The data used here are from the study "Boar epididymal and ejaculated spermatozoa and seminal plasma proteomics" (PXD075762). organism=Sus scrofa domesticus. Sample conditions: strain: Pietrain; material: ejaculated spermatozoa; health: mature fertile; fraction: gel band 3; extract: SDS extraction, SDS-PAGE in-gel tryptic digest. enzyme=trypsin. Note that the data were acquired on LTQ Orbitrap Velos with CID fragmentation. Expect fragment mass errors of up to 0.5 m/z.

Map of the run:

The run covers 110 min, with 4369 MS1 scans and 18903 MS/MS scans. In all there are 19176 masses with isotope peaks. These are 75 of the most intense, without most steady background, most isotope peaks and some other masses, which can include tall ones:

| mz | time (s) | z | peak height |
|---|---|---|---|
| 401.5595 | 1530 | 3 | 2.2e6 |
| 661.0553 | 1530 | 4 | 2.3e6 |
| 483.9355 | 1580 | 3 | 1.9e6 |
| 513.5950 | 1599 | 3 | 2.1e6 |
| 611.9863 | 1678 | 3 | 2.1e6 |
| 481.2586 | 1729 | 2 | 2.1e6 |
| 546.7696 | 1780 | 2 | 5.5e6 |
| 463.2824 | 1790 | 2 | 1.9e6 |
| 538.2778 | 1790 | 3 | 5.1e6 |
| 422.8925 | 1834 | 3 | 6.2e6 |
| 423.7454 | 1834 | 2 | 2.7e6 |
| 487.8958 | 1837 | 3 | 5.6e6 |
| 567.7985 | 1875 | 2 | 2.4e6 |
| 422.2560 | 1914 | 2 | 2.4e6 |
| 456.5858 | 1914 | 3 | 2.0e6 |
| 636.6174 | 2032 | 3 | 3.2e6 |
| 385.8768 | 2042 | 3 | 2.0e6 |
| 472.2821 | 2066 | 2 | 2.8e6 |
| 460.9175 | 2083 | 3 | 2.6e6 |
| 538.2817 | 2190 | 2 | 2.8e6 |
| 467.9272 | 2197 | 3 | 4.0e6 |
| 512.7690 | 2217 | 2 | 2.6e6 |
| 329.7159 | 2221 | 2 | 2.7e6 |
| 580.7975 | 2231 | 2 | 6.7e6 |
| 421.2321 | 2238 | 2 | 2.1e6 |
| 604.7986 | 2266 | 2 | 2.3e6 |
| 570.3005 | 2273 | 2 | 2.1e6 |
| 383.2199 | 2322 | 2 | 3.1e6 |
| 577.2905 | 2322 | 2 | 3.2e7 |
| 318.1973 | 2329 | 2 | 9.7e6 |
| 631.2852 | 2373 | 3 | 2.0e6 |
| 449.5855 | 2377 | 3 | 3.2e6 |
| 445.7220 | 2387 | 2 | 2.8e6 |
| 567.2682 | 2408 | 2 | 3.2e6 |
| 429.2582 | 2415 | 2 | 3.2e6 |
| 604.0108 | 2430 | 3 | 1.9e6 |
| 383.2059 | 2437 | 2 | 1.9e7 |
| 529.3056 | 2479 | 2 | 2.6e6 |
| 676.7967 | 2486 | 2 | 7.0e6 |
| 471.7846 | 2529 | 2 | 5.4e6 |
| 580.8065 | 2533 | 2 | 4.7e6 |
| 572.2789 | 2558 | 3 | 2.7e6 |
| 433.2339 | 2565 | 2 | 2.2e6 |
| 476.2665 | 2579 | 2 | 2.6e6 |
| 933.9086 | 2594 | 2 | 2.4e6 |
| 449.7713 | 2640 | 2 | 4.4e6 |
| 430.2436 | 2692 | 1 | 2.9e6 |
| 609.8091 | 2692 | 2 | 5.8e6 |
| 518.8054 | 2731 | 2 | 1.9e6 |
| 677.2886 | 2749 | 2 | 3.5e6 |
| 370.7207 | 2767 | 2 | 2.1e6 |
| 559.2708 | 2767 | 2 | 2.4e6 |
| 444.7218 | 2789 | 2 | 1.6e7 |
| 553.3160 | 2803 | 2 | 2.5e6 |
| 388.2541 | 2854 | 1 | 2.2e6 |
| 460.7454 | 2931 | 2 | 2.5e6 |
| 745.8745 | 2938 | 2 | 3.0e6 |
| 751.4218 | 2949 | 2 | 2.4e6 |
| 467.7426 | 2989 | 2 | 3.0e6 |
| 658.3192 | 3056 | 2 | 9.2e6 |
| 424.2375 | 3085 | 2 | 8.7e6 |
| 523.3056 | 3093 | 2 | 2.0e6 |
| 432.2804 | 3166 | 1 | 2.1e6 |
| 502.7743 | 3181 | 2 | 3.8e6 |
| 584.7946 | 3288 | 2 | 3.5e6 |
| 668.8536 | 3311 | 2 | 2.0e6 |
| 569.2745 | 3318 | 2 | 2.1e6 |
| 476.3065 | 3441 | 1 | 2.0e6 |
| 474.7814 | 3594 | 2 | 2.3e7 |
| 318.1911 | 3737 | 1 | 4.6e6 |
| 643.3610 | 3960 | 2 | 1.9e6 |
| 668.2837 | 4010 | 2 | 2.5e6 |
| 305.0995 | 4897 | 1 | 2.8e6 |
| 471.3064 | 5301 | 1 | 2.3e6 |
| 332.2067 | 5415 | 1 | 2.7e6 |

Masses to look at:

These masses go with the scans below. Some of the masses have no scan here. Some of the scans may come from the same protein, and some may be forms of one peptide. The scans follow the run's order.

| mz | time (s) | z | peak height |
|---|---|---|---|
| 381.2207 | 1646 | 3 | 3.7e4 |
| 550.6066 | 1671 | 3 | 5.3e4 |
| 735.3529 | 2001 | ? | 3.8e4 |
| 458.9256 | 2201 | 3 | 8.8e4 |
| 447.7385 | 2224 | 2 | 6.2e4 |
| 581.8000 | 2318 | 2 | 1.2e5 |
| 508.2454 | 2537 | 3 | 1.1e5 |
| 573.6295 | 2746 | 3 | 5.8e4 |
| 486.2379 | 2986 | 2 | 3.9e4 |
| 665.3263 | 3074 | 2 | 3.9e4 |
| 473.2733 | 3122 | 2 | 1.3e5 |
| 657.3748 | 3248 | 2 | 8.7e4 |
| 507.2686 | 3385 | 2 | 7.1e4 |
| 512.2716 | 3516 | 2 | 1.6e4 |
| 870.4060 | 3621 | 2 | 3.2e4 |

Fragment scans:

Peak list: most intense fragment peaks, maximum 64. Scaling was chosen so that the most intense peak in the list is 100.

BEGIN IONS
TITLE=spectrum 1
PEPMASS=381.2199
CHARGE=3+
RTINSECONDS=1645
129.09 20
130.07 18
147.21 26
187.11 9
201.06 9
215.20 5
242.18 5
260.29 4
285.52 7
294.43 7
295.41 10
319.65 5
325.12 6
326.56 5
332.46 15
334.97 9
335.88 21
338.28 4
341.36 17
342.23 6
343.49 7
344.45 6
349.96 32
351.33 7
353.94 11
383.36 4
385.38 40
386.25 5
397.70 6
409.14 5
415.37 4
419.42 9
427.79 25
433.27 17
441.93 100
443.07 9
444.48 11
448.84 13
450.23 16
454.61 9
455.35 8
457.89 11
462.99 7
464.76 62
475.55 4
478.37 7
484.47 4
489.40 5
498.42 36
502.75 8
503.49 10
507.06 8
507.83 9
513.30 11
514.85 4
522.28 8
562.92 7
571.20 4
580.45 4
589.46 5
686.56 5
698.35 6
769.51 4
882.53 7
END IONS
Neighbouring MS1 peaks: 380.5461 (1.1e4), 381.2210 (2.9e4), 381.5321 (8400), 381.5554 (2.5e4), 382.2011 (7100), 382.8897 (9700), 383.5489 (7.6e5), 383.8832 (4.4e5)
Labelled peaks:
* 147.21 = y1
* 260.29 = y2
* 187.11 = y3++
* 444.48 = y4
* 502.75 = y8++
* 335.88 = y8+++
* 698.35 = b5
* 349.96 = b5++
* 769.51 = b6
* 385.38 = b6++
* 882.53 = b7
* 441.93 = b7++
* 498.42 = b8++
* 129.09 = y1-H2O
* 242.18 = y2-H2O
Top hit: HREFQALIK
Confidence in the match: confident
Other contenders: none close
Source protein: AAA+ ATPase domain-containing protein (A0A8D1PY09)

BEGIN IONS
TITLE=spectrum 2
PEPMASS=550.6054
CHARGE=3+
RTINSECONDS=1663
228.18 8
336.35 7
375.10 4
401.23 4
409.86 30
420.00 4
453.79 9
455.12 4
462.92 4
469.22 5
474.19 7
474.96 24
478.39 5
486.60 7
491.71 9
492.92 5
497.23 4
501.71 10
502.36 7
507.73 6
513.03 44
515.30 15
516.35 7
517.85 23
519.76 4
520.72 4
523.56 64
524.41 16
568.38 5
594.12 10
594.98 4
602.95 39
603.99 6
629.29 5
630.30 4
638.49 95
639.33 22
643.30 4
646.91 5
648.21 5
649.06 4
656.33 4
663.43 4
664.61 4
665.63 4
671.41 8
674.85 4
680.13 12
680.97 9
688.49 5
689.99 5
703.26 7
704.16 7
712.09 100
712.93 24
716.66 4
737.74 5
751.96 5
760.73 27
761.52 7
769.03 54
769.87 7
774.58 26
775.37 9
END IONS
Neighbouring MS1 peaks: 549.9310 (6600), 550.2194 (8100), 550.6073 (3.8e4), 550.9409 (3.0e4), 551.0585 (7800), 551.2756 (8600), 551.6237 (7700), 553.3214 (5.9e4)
Labelled peaks:
* 515.30 = y5
* 671.41 = y6
* 409.86 = y7++
* 602.95 = y10++
* 638.49 = y11++
* 712.09 = y12++
* 769.03 = y13++
* 513.03 = y13+++
* 228.18 = b2
* 375.10 = b3
Top hit: INM[Oxidation]AQEEFRPAATR
Confidence in the match: confident
Other contenders: none close
Source protein: AAA+ ATPase domain-containing protein (A0A8D1PY09)

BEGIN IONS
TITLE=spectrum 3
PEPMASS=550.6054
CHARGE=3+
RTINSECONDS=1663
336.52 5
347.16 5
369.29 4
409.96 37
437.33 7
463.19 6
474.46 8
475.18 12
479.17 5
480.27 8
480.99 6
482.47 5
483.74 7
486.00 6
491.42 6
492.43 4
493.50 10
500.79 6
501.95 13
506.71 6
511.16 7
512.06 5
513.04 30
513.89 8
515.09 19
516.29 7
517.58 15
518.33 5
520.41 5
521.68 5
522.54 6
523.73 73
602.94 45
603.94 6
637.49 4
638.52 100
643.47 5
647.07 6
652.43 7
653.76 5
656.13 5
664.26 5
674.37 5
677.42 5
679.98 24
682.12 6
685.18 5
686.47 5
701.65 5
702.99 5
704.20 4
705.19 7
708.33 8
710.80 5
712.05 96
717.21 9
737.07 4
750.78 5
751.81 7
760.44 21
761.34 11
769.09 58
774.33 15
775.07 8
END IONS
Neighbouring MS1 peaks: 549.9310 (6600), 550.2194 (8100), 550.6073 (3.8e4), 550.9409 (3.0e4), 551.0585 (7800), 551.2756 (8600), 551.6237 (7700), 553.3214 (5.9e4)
The same precursor as scan 2 and at about the same time. Shared peaks include that scan's y5, y7++, y10++, y11++, y12++, y13++ and y13+++.
Labelled peaks:
* 515.09 = y5
* 409.96 = y7++
* 602.94 = y10++
* 638.52 = y11++
* 712.05 = y12++
* 475.18 = y12+++
* 769.09 = y13++
* 513.04 = y13+++
* 516.29 = y5 iso1
Top hit: INM[Oxidation]AQEEFRPAATR
Confidence in the match: confident
Other contenders: none close
Source protein: AAA+ ATPase domain-containing protein (A0A8D1PY09)

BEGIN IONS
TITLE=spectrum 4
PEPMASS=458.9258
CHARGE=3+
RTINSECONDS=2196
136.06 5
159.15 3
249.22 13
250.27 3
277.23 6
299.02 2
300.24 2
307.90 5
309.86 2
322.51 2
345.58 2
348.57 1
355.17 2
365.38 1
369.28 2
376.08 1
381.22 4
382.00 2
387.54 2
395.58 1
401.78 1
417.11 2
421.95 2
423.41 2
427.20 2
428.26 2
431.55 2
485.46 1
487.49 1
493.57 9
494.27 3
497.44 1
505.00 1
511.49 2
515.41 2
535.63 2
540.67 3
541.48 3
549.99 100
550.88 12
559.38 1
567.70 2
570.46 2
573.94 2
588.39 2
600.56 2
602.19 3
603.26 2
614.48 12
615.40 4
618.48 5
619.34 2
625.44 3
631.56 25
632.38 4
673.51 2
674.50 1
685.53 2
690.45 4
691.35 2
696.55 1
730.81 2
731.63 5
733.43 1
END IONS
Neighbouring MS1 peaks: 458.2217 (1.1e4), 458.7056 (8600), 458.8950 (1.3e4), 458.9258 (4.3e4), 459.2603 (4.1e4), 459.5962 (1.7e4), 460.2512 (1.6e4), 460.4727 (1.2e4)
Labelled peaks:
* 614.48 = y5
* 493.57 = y9++
* 549.99 = y10++
* 631.56 = y11++
* 277.23 = b2
* 690.45 = b6
* 381.22 = b7++
* 494.27 = b9++
* 249.22 = a2
* 136.06 = immonium Y
* 615.40 = y5 iso1
* 691.35 = b6 iso1
Top hit: LYIDNAAPEKLK
Confidence in the match: confident
Other contenders: none close
Source protein: AAA+ ATPase domain-containing protein (A0A8D1PY09)

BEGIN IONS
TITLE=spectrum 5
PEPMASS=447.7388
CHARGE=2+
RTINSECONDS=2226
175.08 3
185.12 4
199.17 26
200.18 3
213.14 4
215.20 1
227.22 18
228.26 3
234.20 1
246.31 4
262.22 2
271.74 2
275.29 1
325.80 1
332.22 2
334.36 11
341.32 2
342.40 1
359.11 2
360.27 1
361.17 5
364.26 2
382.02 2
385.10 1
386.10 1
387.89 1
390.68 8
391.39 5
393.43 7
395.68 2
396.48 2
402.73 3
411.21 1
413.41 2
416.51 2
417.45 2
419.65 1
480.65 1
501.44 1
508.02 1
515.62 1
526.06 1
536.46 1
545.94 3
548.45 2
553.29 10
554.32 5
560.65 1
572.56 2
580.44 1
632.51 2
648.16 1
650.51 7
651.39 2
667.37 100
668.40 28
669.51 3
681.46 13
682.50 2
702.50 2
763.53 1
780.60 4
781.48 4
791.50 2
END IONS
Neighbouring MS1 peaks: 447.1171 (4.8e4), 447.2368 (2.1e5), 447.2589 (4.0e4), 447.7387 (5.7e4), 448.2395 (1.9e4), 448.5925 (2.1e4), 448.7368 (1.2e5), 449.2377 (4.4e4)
Labelled peaks:
* 175.08 = y1
* 246.31 = y2
* 393.43 = y3
* 553.29 = y4
* 667.37 = y5
* 334.36 = y5++
* 780.60 = y6
* 227.22 = b2
* 199.17 = a2
* 554.32 = y4 iso1
* 668.40 = y5 iso1
Top hit: LLNC[Carbamidomethyl]FAR picked at isotope +1
Confidence in the match: confident
Other contenders: none close
Source protein: AAA+ ATPase domain-containing protein (A0A8D1PY09)

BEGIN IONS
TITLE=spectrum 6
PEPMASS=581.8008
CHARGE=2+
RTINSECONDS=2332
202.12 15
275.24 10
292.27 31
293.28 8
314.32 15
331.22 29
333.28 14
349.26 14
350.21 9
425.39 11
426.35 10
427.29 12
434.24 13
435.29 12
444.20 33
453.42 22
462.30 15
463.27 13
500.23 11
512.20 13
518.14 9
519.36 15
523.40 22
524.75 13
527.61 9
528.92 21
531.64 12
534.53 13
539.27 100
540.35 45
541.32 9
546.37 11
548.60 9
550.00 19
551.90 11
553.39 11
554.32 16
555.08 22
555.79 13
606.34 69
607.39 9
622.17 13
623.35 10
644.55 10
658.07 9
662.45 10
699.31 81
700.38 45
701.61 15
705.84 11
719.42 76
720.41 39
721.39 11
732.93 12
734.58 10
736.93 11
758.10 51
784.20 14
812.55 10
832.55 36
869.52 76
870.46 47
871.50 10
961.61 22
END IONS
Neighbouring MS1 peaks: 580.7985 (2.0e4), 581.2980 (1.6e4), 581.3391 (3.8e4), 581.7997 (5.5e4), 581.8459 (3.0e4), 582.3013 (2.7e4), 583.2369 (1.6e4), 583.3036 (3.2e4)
Labelled peaks:
* 333.28 = y3
* 519.36 = y5
* 606.34 = y6
* 719.42 = y7
* 832.55 = y8
* 961.61 = y9
* 202.12 = b2
* 331.22 = b3
* 444.20 = b4
* 427.29 = b4-NH3
* 812.55 = b8-H2O
* 607.39 = y6 iso1
* 720.41 = y7 iso1
Top hit: NSEILSSVEGK
Confidence in the match: confident
Other contenders: none close
Source protein: AAA+ ATPase domain-containing protein (A0A8D1PY09)

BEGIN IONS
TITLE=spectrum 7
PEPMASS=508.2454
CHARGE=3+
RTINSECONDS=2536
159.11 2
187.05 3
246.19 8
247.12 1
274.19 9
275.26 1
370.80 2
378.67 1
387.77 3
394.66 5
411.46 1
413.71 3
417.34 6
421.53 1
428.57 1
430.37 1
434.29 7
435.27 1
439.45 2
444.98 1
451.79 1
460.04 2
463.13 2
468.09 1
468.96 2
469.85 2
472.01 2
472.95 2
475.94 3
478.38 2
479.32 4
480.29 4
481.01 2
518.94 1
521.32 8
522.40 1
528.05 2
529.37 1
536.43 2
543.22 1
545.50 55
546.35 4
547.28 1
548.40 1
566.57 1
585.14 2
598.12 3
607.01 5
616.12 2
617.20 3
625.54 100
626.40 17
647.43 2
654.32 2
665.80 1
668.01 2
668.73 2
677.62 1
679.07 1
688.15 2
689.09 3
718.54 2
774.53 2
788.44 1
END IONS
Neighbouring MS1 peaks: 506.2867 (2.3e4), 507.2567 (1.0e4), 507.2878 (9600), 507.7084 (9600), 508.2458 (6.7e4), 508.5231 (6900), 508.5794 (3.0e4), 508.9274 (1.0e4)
Labelled peaks:
* 521.32 = y4
* 439.45 = y7++
* 545.50 = y9++
* 625.54 = y10++
* 274.19 = b2
* 434.29 = b3
* 435.27 = b3 iso1
* 522.40 = y4 iso1
Top hit: SWC[Carbamidomethyl]PDRTVFQAR
Confidence in the match: confident
Other contenders: none close
Source protein: AAA+ ATPase domain-containing protein (A0A8D1PY09)

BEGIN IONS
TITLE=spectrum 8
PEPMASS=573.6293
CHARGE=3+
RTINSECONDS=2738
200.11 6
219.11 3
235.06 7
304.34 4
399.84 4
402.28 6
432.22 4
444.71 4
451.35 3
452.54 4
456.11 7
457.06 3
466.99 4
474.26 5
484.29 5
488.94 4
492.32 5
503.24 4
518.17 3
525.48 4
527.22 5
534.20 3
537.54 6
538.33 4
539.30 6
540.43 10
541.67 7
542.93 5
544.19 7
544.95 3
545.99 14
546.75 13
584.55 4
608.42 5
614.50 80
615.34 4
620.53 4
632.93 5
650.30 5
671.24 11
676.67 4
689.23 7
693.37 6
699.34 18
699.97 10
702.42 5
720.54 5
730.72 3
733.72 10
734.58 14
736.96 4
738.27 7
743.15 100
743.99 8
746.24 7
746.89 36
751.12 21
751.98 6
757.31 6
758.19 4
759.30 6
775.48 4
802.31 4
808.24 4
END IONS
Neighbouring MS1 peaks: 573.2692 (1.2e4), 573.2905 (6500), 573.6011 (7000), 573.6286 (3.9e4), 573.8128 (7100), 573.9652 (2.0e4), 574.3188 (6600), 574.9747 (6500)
Labelled peaks:
* 432.22 = y3
* 775.48 = y6
* 614.50 = y10++
* 671.24 = y11++
* 743.15 = y13++
* 235.06 = b2
* 492.32 = b5
* 699.34 = y12++ or b13-H2O++
Top hit: SM[Oxidation]SGIPNLQETLKER
Confidence in the match: confident
Other contenders: none close
Source protein: AAA+ ATPase domain-containing protein (A0A8D1PY09)

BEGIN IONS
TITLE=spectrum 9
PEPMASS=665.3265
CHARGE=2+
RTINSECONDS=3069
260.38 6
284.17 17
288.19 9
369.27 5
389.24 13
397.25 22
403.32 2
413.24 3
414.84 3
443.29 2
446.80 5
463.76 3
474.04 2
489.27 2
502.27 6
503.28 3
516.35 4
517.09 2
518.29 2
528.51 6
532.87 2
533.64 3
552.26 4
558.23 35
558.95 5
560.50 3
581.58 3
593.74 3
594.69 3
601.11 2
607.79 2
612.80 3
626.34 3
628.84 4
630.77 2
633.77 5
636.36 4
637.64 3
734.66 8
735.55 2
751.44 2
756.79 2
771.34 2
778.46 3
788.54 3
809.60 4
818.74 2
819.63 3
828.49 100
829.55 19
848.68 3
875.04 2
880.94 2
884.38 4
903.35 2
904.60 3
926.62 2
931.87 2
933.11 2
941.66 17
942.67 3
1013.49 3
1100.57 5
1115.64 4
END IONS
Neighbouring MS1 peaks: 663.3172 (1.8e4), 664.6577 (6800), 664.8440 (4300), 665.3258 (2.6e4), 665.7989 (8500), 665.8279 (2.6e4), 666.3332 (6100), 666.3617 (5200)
Labelled peaks:
* 828.49 = y10
* 941.66 = y11
* 389.24 = b3
* 502.27 = b4
* 788.54 = b8
* 829.55 = y10 iso1
Top hit: DLC[Carbamidomethyl]LGAASGPGPSK
Confidence in the match: confident
Other contenders: none close
Source protein: Putative histone-lysine N-methyltransferase PRDM6 (A0A8D0RX68)

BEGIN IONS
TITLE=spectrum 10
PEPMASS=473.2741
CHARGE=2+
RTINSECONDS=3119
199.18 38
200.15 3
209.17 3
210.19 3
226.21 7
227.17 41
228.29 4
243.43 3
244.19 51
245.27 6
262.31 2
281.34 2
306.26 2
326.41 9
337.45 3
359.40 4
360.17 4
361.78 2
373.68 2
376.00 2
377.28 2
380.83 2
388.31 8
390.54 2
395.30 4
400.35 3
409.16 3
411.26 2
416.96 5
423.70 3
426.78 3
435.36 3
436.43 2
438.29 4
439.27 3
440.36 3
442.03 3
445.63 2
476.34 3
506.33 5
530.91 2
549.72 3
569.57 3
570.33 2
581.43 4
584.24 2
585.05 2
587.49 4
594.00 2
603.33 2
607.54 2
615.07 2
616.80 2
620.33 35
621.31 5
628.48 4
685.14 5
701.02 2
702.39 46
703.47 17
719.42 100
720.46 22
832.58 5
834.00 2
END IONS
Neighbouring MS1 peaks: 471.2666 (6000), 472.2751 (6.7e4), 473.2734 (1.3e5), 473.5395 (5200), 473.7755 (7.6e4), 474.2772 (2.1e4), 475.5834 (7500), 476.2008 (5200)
Labelled peaks:
* 244.19 = y2
* 506.33 = y4
* 620.33 = y5
* 719.42 = y6
* 832.58 = y7
* 227.17 = b2
* 326.41 = b3
* 440.36 = b4
* 587.49 = b5
* 702.39 = b6
* 226.21 = y2-H2O
* 603.33 = y5-NH3
* 209.17 = b2-H2O
* 199.18 = a2
* 621.31 = y5 iso1
* 703.47 = b6 iso1
* 720.46 = y6 iso1
Top hit: LLVNFDPK
Confidence in the match: confident
Other contenders: none close
Source protein: AAA+ ATPase domain-containing protein (A0A8D1PY09)

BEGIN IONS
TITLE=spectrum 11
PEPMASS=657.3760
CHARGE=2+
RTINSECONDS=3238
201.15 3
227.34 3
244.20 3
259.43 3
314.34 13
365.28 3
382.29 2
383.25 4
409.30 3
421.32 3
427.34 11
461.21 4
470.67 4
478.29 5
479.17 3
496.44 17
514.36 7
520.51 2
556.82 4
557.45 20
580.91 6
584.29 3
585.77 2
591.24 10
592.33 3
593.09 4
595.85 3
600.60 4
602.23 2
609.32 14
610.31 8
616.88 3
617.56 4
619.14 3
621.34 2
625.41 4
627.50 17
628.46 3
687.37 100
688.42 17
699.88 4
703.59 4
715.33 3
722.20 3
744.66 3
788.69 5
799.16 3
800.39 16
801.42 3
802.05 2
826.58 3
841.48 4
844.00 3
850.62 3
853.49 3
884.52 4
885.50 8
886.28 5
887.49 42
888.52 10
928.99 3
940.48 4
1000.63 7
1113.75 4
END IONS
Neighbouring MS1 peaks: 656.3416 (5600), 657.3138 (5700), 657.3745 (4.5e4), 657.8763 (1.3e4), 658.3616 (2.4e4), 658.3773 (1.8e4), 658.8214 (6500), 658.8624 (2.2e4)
Labelled peaks:
* 461.21 = y5
* 687.37 = y7
* 800.39 = y8
* 887.49 = y9
* 1000.63 = y10
* 1113.75 = y11
* 557.45 = y11++
* 201.15 = b2
* 314.34 = b3
* 427.34 = b4
* 514.36 = b5
* 627.50 = b6
* 853.49 = b8
* 409.30 = b4-H2O
* 496.44 = b5-H2O
* 609.32 = b6-H2O
* 628.46 = b6 iso1
* 688.42 = y7 iso1
* 801.42 = y8 iso1
* 888.52 = y9 iso1
Top hit: TVLISLPEGGATR
Confidence in the match: confident
Other contenders: none close
Source protein: AAA+ ATPase domain-containing protein (A0A8D1PY09)

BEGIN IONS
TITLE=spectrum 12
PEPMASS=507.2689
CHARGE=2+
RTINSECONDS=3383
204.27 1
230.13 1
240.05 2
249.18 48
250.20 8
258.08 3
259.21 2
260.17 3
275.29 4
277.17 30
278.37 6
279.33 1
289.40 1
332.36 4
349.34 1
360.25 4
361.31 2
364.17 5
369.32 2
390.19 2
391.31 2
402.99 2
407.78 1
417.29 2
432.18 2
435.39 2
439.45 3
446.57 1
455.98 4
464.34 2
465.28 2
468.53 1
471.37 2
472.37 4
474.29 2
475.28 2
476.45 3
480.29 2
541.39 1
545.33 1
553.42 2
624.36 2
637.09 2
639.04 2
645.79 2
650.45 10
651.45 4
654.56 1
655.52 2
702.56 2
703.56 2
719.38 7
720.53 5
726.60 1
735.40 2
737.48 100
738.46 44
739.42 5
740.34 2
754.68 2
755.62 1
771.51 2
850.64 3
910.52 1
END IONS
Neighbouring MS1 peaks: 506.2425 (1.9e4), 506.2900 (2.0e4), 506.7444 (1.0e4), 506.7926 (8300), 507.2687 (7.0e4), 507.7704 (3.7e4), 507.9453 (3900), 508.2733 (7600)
Labelled peaks:
* 275.29 = y3
* 390.19 = y4
* 650.45 = y6
* 737.48 = y7
* 850.64 = y8
* 277.17 = b2
* 364.17 = b3
* 739.42 = b6
* 719.38 = y7-H2O
* 249.18 = a2
* 651.45 = y6 iso1
* 738.46 = y7 iso1
* 740.34 = b6 iso1
Top hit: YLSFLDGAK
Confidence in the match: confident
Other contenders: none close
Source protein: AAA+ ATPase domain-containing protein (A0A8D1PY09)

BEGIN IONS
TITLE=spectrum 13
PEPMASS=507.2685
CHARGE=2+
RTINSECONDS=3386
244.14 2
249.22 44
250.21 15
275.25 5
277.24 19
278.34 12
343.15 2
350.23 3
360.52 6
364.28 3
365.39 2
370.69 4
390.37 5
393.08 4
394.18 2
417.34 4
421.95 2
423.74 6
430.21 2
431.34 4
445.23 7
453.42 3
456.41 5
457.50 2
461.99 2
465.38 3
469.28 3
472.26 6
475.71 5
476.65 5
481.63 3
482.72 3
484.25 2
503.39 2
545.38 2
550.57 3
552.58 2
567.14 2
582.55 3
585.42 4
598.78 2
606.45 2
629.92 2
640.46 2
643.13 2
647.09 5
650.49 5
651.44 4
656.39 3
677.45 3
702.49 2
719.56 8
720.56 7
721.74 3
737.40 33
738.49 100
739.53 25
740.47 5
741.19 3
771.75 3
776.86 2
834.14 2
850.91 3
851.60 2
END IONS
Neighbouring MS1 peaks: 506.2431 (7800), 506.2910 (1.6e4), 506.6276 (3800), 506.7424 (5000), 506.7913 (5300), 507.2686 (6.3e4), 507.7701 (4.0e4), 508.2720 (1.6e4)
The same precursor as scan 12 and at about the same time. The peaks in common include that scan's b2, b3, y3, y4, y6 and y7.
Labelled peaks:
* 275.25 = y3
* 390.37 = y4
* 503.39 = y5
* 650.49 = y6
* 737.40 = y7
* 277.24 = b2
* 364.28 = b3
* 719.56 = y7-H2O
* 606.45 = b5-H2O
* 249.22 = a2
Top hit: YLSFLDGAK
Confidence in the match: confident
Other contenders: none close
Source protein: AAA+ ATPase domain-containing protein (A0A8D1PY09)

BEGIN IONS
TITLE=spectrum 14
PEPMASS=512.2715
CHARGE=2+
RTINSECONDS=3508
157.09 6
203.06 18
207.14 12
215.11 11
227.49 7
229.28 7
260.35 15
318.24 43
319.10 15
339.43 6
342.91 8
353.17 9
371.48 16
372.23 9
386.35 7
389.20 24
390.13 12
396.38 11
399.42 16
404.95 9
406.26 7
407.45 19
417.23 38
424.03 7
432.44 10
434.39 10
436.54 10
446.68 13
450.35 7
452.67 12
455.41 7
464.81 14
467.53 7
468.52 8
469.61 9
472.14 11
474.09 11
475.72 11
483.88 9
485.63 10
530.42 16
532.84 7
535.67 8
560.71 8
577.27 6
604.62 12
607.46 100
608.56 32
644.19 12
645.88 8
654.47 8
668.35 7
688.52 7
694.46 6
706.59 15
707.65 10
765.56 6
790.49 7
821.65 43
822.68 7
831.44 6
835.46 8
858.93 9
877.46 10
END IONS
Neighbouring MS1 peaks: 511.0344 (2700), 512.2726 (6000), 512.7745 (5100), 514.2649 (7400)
Labelled peaks:
* 260.35 = y2
* 407.45 = y3
* 607.46 = y5
* 706.59 = y6
* 821.65 = y7
* 203.06 = b2
* 318.24 = b3
* 417.23 = b4
* 530.42 = b5
* 877.46 = b8
* 688.52 = y6-H2O
* 608.56 = y5 iso1
* 822.68 = y7 iso1
Top hit: SDDVISFIK
Confidence in the match: confident
Other contenders: none close
Source protein: AAA+ ATPase domain-containing protein (A0A8D1PY09)

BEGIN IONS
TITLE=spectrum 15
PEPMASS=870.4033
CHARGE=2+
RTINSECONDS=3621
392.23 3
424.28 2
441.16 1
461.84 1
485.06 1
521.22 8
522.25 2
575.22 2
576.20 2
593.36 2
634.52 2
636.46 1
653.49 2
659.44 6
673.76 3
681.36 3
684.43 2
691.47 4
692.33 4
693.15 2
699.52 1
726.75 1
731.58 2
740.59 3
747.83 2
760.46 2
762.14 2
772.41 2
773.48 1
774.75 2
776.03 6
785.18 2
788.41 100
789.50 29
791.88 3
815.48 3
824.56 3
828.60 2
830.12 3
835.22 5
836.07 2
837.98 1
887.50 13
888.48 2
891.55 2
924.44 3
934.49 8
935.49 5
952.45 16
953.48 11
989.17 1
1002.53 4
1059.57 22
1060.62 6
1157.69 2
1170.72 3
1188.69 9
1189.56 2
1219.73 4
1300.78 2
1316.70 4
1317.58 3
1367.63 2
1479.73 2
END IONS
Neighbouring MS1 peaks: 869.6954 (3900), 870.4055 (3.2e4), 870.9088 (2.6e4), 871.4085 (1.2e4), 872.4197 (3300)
Labelled peaks:
* 392.23 = y3
* 521.22 = y4
* 634.52 = y5
* 691.47 = y6
* 788.41 = y7
* 887.50 = y8
* 1002.53 = y9
* 1059.57 = y10
* 1188.69 = y11
* 1316.70 = y12
* 1479.73 = y13
* 740.59 = y13++
* 681.36 = b5
* 952.45 = b8
* 1219.73 = b11
* 1170.72 = y11-H2O
* 934.49 = b8-H2O
* 924.44 = a8
* 522.25 = y4 iso1
* 789.50 = y7 iso1
* 888.48 = y8 iso1
* 953.48 = b8 iso1
* 1060.62 = y10 iso1
* 1189.56 = y11 iso1
* 1317.58 = y12 iso1
Top hit: FLYQEGDVPGLEC[Carbamidomethyl]GR
Confidence in the match: confident
Other contenders: none close
Source protein: AAA+ ATPase domain-containing protein (A0A8D1PY09)

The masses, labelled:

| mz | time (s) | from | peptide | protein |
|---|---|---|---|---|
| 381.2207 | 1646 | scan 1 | HREFQALIK | AAA+ ATPase domain-containing protein (A0A8D1PY09) |
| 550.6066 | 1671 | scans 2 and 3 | INM[Oxidation]AQEEFRPAATR | AAA+ ATPase domain-containing protein (A0A8D1PY09) |
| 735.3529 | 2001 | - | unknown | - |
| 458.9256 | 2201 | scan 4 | LYIDNAAPEKLK | AAA+ ATPase domain-containing protein (A0A8D1PY09) |
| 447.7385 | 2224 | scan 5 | LLNC[Carbamidomethyl]FAR picked at isotope +1 | AAA+ ATPase domain-containing protein (A0A8D1PY09) |
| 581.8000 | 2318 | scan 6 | NSEILSSVEGK | AAA+ ATPase domain-containing protein (A0A8D1PY09) |
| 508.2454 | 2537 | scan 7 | SWC[Carbamidomethyl]PDRTVFQAR | AAA+ ATPase domain-containing protein (A0A8D1PY09) |
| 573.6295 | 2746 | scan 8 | SM[Oxidation]SGIPNLQETLKER | AAA+ ATPase domain-containing protein (A0A8D1PY09) |
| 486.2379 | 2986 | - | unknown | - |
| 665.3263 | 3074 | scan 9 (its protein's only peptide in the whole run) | DLC[Carbamidomethyl]LGAASGPGPSK | Putative histone-lysine N-methyltransferase PRDM6 (A0A8D0RX68) (rests on one peptide) |
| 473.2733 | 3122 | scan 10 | LLVNFDPK | AAA+ ATPase domain-containing protein (A0A8D1PY09) |
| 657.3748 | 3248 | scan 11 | TVLISLPEGGATR | AAA+ ATPase domain-containing protein (A0A8D1PY09) |
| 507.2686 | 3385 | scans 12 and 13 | YLSFLDGAK | AAA+ ATPase domain-containing protein (A0A8D1PY09) |
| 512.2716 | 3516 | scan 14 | SDDVISFIK | AAA+ ATPase domain-containing protein (A0A8D1PY09) |
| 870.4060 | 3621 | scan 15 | FLYQEGDVPGLEC[Carbamidomethyl]GR | AAA+ ATPase domain-containing protein (A0A8D1PY09) |

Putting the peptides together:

- Scans 1, 2, 3, 4, 5, 6, 7, 8, 10, 11, 12, 13, 14 and 15: 12 peptides of AAA+ ATPase domain-containing protein (A0A8D1PY09). These scans cover residues 134-148, 212-226, 240-251, 331-339, 774-784, 833-840, 965-977, 1113-1121, 3906-3919, 4009-4017, 4099-4110 and 4360-4366 of its 4722 residues.